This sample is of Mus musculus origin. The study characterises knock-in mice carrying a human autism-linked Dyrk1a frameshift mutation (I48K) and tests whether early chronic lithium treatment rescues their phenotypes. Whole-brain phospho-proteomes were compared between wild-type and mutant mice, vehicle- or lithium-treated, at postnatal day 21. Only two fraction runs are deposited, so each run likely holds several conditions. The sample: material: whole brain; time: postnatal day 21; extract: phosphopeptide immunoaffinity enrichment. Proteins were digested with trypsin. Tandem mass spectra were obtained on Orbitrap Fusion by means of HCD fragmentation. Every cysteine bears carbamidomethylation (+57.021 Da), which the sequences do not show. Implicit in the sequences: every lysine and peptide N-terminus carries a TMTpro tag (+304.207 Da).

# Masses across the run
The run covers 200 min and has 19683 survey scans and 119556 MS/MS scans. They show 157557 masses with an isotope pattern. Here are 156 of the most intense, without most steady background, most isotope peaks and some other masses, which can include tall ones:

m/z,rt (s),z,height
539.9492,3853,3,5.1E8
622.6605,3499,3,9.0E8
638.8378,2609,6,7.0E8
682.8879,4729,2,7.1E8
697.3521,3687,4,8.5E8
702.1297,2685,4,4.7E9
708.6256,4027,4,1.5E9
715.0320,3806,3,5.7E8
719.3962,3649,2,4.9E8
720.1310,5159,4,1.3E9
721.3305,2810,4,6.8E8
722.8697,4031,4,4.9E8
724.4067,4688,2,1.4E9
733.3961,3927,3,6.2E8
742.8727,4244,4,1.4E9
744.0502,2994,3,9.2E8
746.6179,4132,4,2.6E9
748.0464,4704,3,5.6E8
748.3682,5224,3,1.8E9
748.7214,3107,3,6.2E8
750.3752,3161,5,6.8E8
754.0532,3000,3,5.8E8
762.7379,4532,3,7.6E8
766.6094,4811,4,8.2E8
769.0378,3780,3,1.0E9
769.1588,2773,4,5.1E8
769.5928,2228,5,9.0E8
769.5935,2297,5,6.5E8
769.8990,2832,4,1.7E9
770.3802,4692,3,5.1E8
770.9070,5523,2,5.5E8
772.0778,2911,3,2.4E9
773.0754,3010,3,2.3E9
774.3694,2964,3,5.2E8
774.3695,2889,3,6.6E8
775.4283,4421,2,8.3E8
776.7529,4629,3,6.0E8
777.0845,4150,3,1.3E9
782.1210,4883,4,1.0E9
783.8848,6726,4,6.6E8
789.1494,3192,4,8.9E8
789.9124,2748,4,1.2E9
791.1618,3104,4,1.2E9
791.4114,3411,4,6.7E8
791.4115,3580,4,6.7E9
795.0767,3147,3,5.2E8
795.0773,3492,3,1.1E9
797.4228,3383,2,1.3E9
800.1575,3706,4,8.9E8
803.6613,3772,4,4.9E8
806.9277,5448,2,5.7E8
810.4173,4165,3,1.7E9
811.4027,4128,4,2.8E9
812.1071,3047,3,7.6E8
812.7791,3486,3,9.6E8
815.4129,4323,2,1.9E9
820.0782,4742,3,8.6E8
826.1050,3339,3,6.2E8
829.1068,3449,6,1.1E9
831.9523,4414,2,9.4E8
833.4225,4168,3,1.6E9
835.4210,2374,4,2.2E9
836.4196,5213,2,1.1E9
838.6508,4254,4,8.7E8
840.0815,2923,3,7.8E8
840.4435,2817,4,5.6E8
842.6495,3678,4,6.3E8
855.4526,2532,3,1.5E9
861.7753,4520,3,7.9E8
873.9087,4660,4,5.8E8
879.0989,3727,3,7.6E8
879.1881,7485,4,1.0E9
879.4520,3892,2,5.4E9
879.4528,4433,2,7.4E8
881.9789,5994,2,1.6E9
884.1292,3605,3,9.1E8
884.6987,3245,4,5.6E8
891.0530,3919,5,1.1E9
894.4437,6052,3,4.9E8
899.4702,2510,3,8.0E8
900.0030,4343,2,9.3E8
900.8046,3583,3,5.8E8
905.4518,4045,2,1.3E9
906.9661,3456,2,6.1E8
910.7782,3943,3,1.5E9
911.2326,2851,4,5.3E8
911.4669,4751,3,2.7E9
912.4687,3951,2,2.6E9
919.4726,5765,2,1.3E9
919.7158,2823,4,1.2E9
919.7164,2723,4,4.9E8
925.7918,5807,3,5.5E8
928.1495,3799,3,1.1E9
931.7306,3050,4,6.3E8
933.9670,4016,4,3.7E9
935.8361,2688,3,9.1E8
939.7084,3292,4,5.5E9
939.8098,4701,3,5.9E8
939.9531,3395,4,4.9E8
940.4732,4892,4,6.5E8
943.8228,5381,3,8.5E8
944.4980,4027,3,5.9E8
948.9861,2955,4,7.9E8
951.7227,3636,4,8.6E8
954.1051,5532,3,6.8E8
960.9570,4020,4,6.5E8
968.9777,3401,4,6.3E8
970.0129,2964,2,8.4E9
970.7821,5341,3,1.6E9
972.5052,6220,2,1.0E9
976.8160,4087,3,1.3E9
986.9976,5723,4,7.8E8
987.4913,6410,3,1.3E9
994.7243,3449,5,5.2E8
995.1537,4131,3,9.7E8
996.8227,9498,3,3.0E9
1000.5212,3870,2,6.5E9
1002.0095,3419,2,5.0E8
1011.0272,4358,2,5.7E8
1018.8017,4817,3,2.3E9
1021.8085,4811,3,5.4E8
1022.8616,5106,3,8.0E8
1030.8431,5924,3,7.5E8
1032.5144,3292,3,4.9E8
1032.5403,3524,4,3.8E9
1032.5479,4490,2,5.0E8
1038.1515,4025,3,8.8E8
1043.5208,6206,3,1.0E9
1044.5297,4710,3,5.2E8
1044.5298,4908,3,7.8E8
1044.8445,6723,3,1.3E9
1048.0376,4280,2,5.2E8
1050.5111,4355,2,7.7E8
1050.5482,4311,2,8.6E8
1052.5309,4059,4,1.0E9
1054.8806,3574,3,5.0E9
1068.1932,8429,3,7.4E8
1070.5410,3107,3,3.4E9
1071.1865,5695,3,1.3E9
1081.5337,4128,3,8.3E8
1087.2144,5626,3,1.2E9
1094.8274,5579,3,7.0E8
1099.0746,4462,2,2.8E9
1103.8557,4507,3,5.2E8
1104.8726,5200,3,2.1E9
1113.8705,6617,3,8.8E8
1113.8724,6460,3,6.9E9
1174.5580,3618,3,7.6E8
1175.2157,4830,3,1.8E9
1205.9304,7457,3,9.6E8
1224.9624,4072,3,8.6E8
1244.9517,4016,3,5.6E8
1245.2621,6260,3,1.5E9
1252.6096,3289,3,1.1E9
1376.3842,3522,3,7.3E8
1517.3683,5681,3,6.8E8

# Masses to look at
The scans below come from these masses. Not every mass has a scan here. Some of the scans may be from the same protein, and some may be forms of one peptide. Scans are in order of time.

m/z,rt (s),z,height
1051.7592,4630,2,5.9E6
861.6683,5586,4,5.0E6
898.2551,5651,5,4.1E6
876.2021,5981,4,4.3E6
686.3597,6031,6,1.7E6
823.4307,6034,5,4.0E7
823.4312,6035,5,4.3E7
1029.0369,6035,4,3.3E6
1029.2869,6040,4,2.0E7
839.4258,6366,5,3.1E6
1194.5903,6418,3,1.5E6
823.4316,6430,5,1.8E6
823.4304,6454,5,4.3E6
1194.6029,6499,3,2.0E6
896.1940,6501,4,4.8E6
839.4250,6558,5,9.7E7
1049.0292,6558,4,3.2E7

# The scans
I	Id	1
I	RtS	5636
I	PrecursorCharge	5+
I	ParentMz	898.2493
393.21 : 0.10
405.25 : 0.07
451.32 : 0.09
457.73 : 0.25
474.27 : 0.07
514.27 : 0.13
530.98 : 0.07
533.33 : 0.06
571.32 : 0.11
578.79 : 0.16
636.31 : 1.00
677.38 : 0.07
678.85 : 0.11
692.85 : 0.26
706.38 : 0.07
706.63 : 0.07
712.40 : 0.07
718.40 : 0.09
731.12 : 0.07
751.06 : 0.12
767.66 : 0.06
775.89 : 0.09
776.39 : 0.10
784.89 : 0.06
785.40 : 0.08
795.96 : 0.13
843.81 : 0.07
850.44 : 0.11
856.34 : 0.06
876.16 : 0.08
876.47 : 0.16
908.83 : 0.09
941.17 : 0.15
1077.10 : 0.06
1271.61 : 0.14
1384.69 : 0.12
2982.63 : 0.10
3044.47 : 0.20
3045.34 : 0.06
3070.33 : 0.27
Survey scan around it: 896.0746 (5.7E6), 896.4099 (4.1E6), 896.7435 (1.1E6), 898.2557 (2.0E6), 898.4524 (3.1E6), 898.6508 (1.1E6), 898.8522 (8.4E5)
Peaks accounted for: 451.32 is y1+; 795.96 is y8++; 530.98 is y8+++; 751.06 is y14+++; 533.33 is b2+; 393.21 is b4++; 457.73 is b5++; 514.27 is b6++; 578.79 is b7++; 1271.61 is b8+; 636.31 is b8++; 1384.69 is b9+; 692.85 is b9++; 784.89 is b11++; 677.38 is y3-H2O+; 1077.10 is y14-H3PO4++; 775.89 is b11-H2O++; 405.25 is internal PPPL; 776.39 is b11-H2O++ isotope
Ranked matches:
- EVHDELEDLPSPPPPLS(ph)PPPTTS(ph)PHKQTEDK (confidence 40%)
- EVHDELEDLPS(ph)PPPPLSPPPTTS(ph)PHKQTEDK (confidence 25%)
- something unlisted (confidence 35%)
The doubt is over which residue is modified.
From: Gephyrin (Gphn, Q8BUV3), if the peptide is right

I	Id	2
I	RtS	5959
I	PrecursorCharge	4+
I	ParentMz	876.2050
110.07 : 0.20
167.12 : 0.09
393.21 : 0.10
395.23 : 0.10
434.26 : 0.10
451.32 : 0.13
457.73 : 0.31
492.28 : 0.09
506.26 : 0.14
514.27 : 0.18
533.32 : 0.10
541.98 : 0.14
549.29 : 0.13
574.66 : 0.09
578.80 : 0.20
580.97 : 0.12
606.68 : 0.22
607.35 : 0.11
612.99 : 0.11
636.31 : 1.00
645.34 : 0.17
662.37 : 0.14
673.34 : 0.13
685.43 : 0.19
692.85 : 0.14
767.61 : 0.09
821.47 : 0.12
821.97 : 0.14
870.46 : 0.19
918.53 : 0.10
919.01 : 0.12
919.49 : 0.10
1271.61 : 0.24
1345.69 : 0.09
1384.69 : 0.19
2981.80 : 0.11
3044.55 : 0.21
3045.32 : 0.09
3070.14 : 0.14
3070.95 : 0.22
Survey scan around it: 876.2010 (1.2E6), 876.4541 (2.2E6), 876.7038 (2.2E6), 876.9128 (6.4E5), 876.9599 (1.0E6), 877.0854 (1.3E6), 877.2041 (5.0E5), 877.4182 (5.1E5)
Peaks accounted for: 451.32 is y1+; 685.43 is y3+; 1345.69 is y9+; 673.34 is y9++; 870.46 is y13++; 612.99 is y14+++; 645.34 is y15+++; 434.26 is b1+; 393.21 is b4++; 457.73 is b5++; 514.27 is b6++; 578.80 is b7++; 1271.61 is b8+; 636.31 is b8++; 1384.69 is b9+; 692.85 is b9++; 821.47 is y13-H3PO4++; 918.53 is y15-H3PO4++; 395.23 is internal LPSP; 492.28 is internal PPPLS; 110.07 is immonium H; 821.97 is y13-H3PO4++ isotope
Ranked matches:
- EVHDELEDLPSPPPPLSPPPTTS(ph)PHK (confidence 80%)
- EVHDELEDLPSPPPPLSPPPTT(ph)SPHK (confidence 10%)
- EVHDELEDLPSPPPPLSPPPT(ph)TSPHK (confidence 10%)
The doubt is over which residue is modified.
From: Gephyrin (Gphn, Q8BUV3)

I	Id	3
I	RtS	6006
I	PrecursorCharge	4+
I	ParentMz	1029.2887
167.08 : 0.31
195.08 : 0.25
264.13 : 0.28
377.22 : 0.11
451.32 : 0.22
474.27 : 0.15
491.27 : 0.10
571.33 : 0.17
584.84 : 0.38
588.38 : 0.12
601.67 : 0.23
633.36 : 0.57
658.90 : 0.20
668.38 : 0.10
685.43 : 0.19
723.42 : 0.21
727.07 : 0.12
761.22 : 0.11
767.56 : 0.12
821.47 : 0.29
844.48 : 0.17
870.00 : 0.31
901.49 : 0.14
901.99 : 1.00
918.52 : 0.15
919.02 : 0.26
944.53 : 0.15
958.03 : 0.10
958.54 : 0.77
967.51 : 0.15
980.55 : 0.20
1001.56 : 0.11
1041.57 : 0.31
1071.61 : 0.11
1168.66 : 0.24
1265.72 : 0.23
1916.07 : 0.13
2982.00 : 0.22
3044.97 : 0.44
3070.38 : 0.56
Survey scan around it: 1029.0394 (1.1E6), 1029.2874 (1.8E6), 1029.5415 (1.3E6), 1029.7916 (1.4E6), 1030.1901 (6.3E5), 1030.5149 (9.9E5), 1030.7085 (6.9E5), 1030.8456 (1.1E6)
Peaks accounted for: 451.32 is y1+; 588.38 is y2+; 685.43 is y3+; 1071.61 is y7+; 1168.66 is y8+; 584.84 is y8++; 1265.72 is y9+; 633.36 is y9++; 967.51 is y15++; 658.90 is b6++; 723.42 is b7++; 844.48 is b9++; 901.99 is b10++; 601.67 is b10+++; 1916.07 is b11+; 958.54 is b11++; 821.47 is y13-H3PO4++; 870.00 is y14-H3PO4++; 918.52 is y15-H3PO4++; 1041.57 is b13-H3PO4++; 919.02 is y15-H3PO4++ isotope
Ranked matches:
- VKEVHDELEDLPS(ph)PPPPLS(ph)PPPTTSPHK isolated at M+1 (confidence 99%)
From: Gephyrin (Gphn, Q8BUV3)

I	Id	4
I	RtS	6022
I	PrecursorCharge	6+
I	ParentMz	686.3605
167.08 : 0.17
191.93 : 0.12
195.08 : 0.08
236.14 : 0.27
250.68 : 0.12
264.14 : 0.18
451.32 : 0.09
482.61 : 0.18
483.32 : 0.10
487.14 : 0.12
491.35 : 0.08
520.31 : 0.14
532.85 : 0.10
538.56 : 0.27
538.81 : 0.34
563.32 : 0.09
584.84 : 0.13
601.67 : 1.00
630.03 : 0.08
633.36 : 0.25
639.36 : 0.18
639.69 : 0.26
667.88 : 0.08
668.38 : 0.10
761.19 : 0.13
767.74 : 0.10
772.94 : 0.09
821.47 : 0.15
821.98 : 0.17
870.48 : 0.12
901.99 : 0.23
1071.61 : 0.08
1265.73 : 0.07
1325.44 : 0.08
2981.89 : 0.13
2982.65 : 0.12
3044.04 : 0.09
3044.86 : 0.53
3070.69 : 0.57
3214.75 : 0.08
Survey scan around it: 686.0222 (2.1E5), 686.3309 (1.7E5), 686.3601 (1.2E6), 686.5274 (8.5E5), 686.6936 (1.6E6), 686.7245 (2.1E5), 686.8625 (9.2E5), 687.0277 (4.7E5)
Peaks accounted for: 451.32 is y1+; 1071.61 is y7+; 584.84 is y8++; 1265.73 is y9+; 633.36 is y9++; 483.32 is b3++; 532.85 is b4++; 482.61 is b7+++; 520.31 is b8+++; 563.32 is b9+++; 901.99 is b10++; 601.67 is b10+++; 639.36 is b11+++; 667.88 is y10-H3PO4++; 772.94 is y12-H3PO4++; 821.47 is y13-H3PO4++; 639.69 is b11+++ isotope; 668.38 is y10-H3PO4++ isotope; 821.98 is y13-H3PO4++ isotope
Ranked matches:
- VKEVHDELEDLPS(ph)PPPPLS(ph)PPPTTSPHK (confidence 99%)
From: Gephyrin (Gphn, Q8BUV3)

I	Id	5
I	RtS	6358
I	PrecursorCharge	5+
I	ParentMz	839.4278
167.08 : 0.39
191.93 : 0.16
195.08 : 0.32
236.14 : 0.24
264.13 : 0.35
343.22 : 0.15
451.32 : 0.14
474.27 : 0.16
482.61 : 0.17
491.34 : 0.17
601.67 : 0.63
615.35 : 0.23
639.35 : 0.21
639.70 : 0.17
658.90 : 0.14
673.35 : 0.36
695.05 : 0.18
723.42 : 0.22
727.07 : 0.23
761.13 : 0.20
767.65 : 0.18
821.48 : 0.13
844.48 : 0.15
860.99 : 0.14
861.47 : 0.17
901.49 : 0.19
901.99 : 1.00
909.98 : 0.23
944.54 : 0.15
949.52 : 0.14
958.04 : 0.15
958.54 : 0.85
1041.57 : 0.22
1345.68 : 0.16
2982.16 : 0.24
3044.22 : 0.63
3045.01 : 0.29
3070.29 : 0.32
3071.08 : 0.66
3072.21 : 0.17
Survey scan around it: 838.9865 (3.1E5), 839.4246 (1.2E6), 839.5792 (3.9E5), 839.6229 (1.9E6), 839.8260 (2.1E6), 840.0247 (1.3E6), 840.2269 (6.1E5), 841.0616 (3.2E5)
Relative to scan 4, this peptide measures about 79.98 Da heavier. Shared peaks include that scan's b7+++, b10++, b10+++ and y1+. Shifted by that mass, divided by the ion's charge: scan 4's y9+ to 1345.68, y9++ to 673.35.
Peaks accounted for: 451.32 is y1+; 343.22 is y3++; 1345.68 is y9+; 673.35 is y9++; 658.90 is b6++; 723.42 is b7++; 482.61 is b7+++; 844.48 is b9++; 901.99 is b10++; 601.67 is b10+++; 958.54 is b11++; 909.98 is y14-H3PO4++; 949.52 is b11-H2O++; 1041.57 is b13-H3PO4++
Ranked matches:
- VKEVHDELEDLPS(ph)PPPPLS(ph)PPPTTS(ph)PHK (confidence 75%)
- VKEVHDELEDLPS(ph)PPPPLS(ph)PPPTT(ph)SPHK (confidence 5%)
- VKEVHDELEDLPS(ph)PPPPLS(ph)PPPT(ph)TSPHK (confidence 5%)
The doubt is over which residue is modified.
From: Gephyrin (Gphn, Q8BUV3)

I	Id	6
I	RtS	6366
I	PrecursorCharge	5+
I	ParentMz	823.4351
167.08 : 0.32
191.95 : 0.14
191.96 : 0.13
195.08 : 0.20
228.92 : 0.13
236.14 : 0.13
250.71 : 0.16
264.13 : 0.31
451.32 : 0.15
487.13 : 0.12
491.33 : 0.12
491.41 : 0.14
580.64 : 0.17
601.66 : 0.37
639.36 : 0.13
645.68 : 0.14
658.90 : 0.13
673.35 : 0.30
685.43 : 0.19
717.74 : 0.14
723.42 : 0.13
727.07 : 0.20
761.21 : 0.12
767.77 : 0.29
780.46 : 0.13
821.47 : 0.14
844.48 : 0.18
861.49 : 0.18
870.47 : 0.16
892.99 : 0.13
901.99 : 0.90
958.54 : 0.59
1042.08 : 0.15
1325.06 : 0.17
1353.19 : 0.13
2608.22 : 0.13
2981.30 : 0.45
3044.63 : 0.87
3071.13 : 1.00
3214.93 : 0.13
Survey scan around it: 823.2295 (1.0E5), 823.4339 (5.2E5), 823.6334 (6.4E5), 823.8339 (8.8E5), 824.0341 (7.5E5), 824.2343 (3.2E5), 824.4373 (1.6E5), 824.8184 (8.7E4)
Same neutral mass as scan 4, in a different charge state, but 6 min later. A modification may sit on another residue here, which would move the fragments between the two sites. Shared peaks include that scan's b10++, b10+++, b11+++ and y1+.
Peaks accounted for: 451.32 is y1+; 685.43 is y3+; 673.35 is y9++; 580.64 is y13+++; 658.90 is b6++; 723.42 is b7++; 844.48 is b9++; 901.99 is b10++; 601.66 is b10+++; 958.54 is b11++; 639.36 is b11+++; 821.47 is y13-H3PO4++; 892.99 is b10-H2O++
Ranked matches:
- VKEVHDELEDLPS(ph)PPPPLSPPPTTS(ph)PHK (confidence 65%)
- VKEVHDELEDLPSPPPPLS(ph)PPPTTS(ph)PHK (confidence 10%)
- VKEVHDELEDLPS(ph)PPPPLSPPPTT(ph)SPHK (confidence 5%)
- something unlisted (confidence 20%)
The doubt is over which residue is modified.
From: Gephyrin (Gphn, Q8BUV3), if the peptide is right

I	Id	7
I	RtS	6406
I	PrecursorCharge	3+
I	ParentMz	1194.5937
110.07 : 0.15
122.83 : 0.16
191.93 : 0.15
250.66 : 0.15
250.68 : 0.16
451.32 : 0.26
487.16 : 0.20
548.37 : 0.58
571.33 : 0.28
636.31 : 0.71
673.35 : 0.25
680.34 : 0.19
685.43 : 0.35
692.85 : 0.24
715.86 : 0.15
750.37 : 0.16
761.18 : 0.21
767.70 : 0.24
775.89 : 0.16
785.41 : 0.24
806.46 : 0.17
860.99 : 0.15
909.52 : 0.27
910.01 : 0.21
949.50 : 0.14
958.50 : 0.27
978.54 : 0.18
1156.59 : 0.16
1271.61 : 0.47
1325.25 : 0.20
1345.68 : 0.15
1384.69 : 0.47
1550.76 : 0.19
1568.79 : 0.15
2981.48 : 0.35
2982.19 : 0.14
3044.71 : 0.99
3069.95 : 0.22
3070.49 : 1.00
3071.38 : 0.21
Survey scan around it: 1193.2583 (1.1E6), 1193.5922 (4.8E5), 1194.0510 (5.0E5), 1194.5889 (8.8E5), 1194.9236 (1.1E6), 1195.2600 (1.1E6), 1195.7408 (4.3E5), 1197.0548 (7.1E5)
Peaks accounted for: 451.32 is y1+; 685.43 is y3+; 1345.68 is y9+; 673.35 is y9++; 785.41 is b4+; 1156.59 is b7+; 1271.61 is b8+; 636.31 is b8++; 1384.69 is b9+; 692.85 is b9++; 1568.79 is b11+; 958.50 is y15-H3PO4++; 1550.76 is b11-H2O+; 775.89 is b11-H2O++; 110.07 is immonium H
Ranked matches:
- EVHDELEDLPSPPPPLS(ph)PPPTTS(ph)PHK (confidence 75%)
- EVHDELEDLPSPPPPLS(ph)PPPT(ph)TSPHK (confidence 5%)
- something unlisted (confidence 20%)
The doubt is over which residue is modified.
From: Gephyrin (Gphn, Q8BUV3), if the peptide is right

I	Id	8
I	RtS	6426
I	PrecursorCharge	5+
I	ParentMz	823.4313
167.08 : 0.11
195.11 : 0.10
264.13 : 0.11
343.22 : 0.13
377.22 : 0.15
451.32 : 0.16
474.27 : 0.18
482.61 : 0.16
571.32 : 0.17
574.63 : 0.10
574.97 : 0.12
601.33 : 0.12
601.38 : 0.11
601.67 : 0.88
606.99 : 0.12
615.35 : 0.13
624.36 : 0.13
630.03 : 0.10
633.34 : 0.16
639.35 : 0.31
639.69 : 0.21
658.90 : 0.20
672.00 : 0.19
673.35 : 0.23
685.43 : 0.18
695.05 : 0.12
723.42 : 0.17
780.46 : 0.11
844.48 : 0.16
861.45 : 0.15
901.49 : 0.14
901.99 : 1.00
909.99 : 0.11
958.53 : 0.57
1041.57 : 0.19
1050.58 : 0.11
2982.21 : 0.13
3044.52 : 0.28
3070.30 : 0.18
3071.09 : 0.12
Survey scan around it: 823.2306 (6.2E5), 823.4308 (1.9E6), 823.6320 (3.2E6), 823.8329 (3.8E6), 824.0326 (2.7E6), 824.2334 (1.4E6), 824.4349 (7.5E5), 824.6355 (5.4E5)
Same neutral mass as scan 4, in a different charge state, but 7 min later. A modification may sit on another residue here, which would move the fragments between the two sites. Shared peaks include that scan's b7+++, b10++, b10+++ and y1+.
Peaks accounted for: 451.32 is y1+; 685.43 is y3+; 343.22 is y3++; 673.35 is y9++; 672.00 is y15+++; 601.38 is b5++; 658.90 is b6++; 723.42 is b7++; 482.61 is b7+++; 844.48 is b9++; 901.99 is b10++; 601.67 is b10+++; 958.53 is b11++; 1050.58 is b13++; 624.36 is y9-H3PO4++; 861.45 is y13-H3PO4++; 909.99 is y14-H3PO4++; 1041.57 is b13-H2O++; 195.11 is internal PP
Ranked matches:
- VKEVHDELEDLPSPPPPLS(ph)PPPTTS(ph)PHK (confidence 75%)
- VKEVHDELEDLPSPPPPLS(ph)PPPT(ph)TSPHK (confidence 5%)
- VKEVHDELEDLPSPPPPLS(ph)PPPTT(ph)SPHK (confidence 5%)
The doubt is over which residue is modified.
From: Gephyrin (Gphn, Q8BUV3)

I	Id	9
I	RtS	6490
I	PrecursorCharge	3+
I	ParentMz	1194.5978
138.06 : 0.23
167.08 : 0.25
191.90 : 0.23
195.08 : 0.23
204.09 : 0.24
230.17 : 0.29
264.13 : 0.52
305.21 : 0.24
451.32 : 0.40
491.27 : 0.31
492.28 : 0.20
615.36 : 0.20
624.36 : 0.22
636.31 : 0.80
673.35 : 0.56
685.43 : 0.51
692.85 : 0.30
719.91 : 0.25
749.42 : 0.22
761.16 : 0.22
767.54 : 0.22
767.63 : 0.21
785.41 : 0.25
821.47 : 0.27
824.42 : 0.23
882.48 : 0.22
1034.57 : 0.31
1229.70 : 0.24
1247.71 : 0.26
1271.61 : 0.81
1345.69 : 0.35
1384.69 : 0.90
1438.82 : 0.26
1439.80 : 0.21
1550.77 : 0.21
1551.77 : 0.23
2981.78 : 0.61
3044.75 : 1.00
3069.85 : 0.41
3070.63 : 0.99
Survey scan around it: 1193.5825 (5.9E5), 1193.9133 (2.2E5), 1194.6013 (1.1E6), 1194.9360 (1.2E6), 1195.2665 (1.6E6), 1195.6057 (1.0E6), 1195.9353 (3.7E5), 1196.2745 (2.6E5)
Peaks accounted for: 451.32 is y1+; 685.43 is y3+; 1345.69 is y9+; 673.35 is y9++; 785.41 is b4+; 1271.61 is b8+; 636.31 is b8++; 1384.69 is b9+; 692.85 is b9++; 1247.71 is y9-H3PO4+; 624.36 is y9-H3PO4++; 821.47 is y13-H3PO4++; 1550.77 is b11-H3PO4+; 824.42 is b12-H3PO4++; 492.28 is internal PPPLS; 305.21 is cleaved tag; 1551.77 is b11-H3PO4+ isotope
Ranked matches:
- EVHDELEDLPS(ph)PPPPLSPPPTTS(ph)PHK (confidence 65%)
- EVHDELEDLPSPPPPLS(ph)PPPTTS(ph)PHK (confidence 10%)
- something unlisted (confidence 25%)
The doubt is over which residue is modified.
From: Gephyrin (Gphn, Q8BUV3), if the peptide is right

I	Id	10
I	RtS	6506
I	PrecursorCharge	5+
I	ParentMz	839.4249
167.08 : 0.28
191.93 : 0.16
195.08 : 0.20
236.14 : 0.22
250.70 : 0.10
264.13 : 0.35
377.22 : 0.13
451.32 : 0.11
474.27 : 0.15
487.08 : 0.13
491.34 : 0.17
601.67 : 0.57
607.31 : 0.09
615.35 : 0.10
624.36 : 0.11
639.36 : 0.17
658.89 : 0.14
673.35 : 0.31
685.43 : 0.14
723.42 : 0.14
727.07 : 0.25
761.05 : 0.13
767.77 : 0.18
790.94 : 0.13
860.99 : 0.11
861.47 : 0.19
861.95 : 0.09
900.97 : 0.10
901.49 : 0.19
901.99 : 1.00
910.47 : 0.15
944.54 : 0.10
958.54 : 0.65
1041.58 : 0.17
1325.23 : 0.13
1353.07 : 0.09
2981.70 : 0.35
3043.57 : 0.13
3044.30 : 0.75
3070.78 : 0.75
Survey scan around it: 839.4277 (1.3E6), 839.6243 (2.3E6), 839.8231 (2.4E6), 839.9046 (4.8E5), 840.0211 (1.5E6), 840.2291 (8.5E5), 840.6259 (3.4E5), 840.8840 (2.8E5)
Relative to scan 4, this peptide measures about 79.97 Da heavier. Shared peaks include that scan's b10++, b10+++, b11+++ and y1+. Moved by the same mass, divided by the ion's charge: that scan's y9++ to 673.35.
Peaks accounted for: 451.32 is y1+; 685.43 is y3+; 673.35 is y9++; 607.31 is y13+++; 658.89 is b6++; 723.42 is b7++; 901.99 is b10++; 601.67 is b10+++; 958.54 is b11++; 639.36 is b11+++; 624.36 is y9-H3PO4++; 1041.58 is b13-H3PO4++
Ranked matches:
- VKEVHDELEDLPS(ph)PPPPLS(ph)PPPTTS(ph)PHK (confidence 80%)
- VKEVHDELEDLPS(ph)PPPPLS(ph)PPPTT(ph)SPHK (confidence 5%)
- something unlisted (confidence 15%)
The doubt is over which residue is modified.
From: Gephyrin (Gphn, Q8BUV3)

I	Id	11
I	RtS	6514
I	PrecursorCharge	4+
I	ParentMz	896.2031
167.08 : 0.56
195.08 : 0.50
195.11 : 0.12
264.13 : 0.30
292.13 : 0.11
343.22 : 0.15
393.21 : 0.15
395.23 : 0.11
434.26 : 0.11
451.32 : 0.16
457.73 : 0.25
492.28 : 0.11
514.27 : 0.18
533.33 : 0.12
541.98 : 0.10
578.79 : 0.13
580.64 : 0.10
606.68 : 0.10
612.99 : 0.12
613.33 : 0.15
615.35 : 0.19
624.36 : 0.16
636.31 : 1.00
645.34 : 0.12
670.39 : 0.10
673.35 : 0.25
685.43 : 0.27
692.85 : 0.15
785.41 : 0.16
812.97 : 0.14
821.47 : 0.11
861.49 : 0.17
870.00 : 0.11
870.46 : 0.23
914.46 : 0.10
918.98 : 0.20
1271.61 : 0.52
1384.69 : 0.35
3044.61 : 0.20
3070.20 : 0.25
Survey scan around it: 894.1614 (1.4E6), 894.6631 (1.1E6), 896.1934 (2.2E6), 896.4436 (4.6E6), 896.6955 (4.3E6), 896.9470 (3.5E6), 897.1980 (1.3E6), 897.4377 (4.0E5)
Peaks accounted for: 451.32 is y1+; 685.43 is y3+; 343.22 is y3++; 673.35 is y9++; 870.46 is y13++; 580.64 is y13+++; 918.98 is y14++; 612.99 is y14+++; 645.34 is y15+++; 434.26 is b1+; 533.33 is b2+; 670.39 is b3+; 785.41 is b4+; 393.21 is b4++; 914.46 is b5+; 457.73 is b5++; 514.27 is b6++; 578.79 is b7++; 1271.61 is b8+; 636.31 is b8++; 1384.69 is b9+; 692.85 is b9++; 624.36 is y9-H3PO4++; 821.47 is y13-H3PO4++; 870.00 is y14-H3PO4++; 195.11 is internal PP; 395.23 is internal PPLS; 492.28 is internal PPPLS; 613.33 is y14+++ isotope
Ranked matches:
- EVHDELEDLPS(ph)PPPPLSPPPTTS(ph)PHK (confidence 75%)
- EVHDELEDLPS(ph)PPPPLSPPPTT(ph)SPHK (confidence 10%)
- EVHDELEDLPS(ph)PPPPLSPPPT(ph)TSPHK (confidence 5%)
The doubt is over which residue is modified.
From: Gephyrin (Gphn, Q8BUV3)

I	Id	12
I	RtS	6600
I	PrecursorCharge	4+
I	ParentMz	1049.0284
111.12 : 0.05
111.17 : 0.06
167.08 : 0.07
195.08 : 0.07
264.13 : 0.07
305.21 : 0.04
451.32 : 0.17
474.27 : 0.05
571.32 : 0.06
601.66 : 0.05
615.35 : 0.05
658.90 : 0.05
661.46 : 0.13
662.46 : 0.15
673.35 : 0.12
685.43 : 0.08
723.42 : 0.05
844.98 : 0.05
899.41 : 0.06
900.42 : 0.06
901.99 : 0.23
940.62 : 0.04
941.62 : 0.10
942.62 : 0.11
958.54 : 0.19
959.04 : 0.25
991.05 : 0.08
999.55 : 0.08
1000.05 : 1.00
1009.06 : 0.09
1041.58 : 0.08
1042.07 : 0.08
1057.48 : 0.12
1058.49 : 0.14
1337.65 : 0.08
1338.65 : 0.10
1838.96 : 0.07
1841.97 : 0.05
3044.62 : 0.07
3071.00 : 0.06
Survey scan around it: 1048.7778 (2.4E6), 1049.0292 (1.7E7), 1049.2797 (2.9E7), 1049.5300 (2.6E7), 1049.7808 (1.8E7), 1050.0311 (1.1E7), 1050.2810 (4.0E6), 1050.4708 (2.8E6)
Compared with scan 4, this peptide measures about 79.97 Da heavier. The peaks in common include scan 4's b10++, b10+++ and y1+. Moved by the same mass, divided by the ion's charge: scan 4's y9++ to 673.35.
Peaks accounted for: 451.32 is y1+; 685.43 is y3+; 673.35 is y9++; 658.90 is b6++; 723.42 is b7++; 901.99 is b10++; 601.66 is b10+++; 958.54 is b11++; 1041.58 is b13-H3PO4++; 305.21 is cleaved tag; 959.04 is b11++ isotope
Ranked matches:
- VKEVHDELEDLPS(ph)PPPPLS(ph)PPPTTS(ph)PHK (confidence 70%)
- VKEVHDELEDLPS(ph)PPPPLS(ph)PPPTT(ph)SPHK (confidence 10%)
- VKEVHDELEDLPS(ph)PPPPLS(ph)PPPT(ph)TSPHK (confidence 5%)
- something unlisted (confidence 15%)
The doubt is over which residue is modified.
From: Gephyrin (Gphn, Q8BUV3)

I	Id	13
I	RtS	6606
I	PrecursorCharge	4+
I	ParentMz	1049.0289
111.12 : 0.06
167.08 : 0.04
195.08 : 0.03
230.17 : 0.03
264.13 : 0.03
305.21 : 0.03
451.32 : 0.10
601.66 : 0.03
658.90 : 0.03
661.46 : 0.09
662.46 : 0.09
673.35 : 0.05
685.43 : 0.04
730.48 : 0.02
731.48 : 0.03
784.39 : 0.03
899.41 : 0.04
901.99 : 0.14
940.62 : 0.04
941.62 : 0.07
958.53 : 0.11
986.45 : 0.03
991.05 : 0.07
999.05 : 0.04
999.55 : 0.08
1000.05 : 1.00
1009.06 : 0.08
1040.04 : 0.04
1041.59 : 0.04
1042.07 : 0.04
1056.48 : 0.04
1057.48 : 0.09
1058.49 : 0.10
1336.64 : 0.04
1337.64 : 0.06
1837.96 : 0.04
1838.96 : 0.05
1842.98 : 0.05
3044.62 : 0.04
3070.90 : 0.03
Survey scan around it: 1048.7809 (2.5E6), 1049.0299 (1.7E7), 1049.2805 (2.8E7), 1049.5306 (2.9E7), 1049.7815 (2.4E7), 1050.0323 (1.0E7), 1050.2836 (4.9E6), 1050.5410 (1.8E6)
Relative to scan 4, the neutral mass is about 79.97 Da heavier. The peaks in common include scan 4's b10++, b10+++ and y1+. Shifted by that mass, divided by the ion's charge: scan 4's y9++ to 673.35.
Peaks accounted for: 451.32 is y1+; 685.43 is y3+; 673.35 is y9++; 658.90 is b6++; 901.99 is b10++; 601.66 is b10+++; 958.53 is b11++; 305.21 is cleaved tag
Ranked matches:
- VKEVHDELEDLPS(ph)PPPPLS(ph)PPPTTS(ph)PHK (confidence 70%)
- VKEVHDELEDLPS(ph)PPPPLS(ph)PPPTT(ph)SPHK (confidence 10%)
- VKEVHDELEDLPS(ph)PPPPLS(ph)PPPT(ph)TSPHK (confidence 10%)
- something unlisted (confidence 10%)
The doubt is over which residue is modified.
From: Gephyrin (Gphn, Q8BUV3)

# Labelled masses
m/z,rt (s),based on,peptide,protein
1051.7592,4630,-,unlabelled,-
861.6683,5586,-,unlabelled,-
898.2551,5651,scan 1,EVHDELEDLPSPPPPLS(ph)PPPTTS(ph)PHKQTEDK (only a guess),"Gphn, if the peptide is right"
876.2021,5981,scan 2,EVHDELEDLPSPPPPLSPPPTTS(ph)PHK (site uncertain),Gphn
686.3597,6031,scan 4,VKEVHDELEDLPS(ph)PPPPLS(ph)PPPTTSPHK,Gphn
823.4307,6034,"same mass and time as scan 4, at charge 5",VKEVHDELEDLPS(ph)PPPPLS(ph)PPPTTSPHK,Gphn
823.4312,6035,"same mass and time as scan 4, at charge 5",VKEVHDELEDLPS(ph)PPPPLS(ph)PPPTTSPHK,Gphn
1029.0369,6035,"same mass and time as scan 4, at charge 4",VKEVHDELEDLPS(ph)PPPPLS(ph)PPPTTSPHK,Gphn
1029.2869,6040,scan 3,VKEVHDELEDLPS(ph)PPPPLS(ph)PPPTTSPHK isolated at M+1,Gphn
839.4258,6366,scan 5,VKEVHDELEDLPS(ph)PPPPLS(ph)PPPTTS(ph)PHK (site uncertain),Gphn
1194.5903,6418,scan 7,EVHDELEDLPSPPPPLS(ph)PPPTTS(ph)PHK (uncertain),"Gphn, if the peptide is right"
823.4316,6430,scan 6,VKEVHDELEDLPS(ph)PPPPLSPPPTTS(ph)PHK (uncertain),"Gphn, if the peptide is right"
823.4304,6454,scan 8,VKEVHDELEDLPSPPPPLS(ph)PPPTTS(ph)PHK (site uncertain),Gphn
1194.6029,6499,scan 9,EVHDELEDLPS(ph)PPPPLSPPPTTS(ph)PHK (uncertain),"Gphn, if the peptide is right"
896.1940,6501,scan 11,EVHDELEDLPS(ph)PPPPLSPPPTTS(ph)PHK (site uncertain),Gphn
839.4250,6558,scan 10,VKEVHDELEDLPS(ph)PPPPLS(ph)PPPTTS(ph)PHK (site uncertain),Gphn
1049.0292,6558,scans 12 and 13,VKEVHDELEDLPS(ph)PPPPLS(ph)PPPTTS(ph)PHK (site uncertain),Gphn

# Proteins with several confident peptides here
- Scans 2, 3, 4, 5, 8, 10, 11, 12 and 13: 2 peptides of Gephyrin (Gphn, Q8BUV3). These scans cover residues 176-203 of its 769 residues. Scans 1, 6, 7 and 9 may belong here too.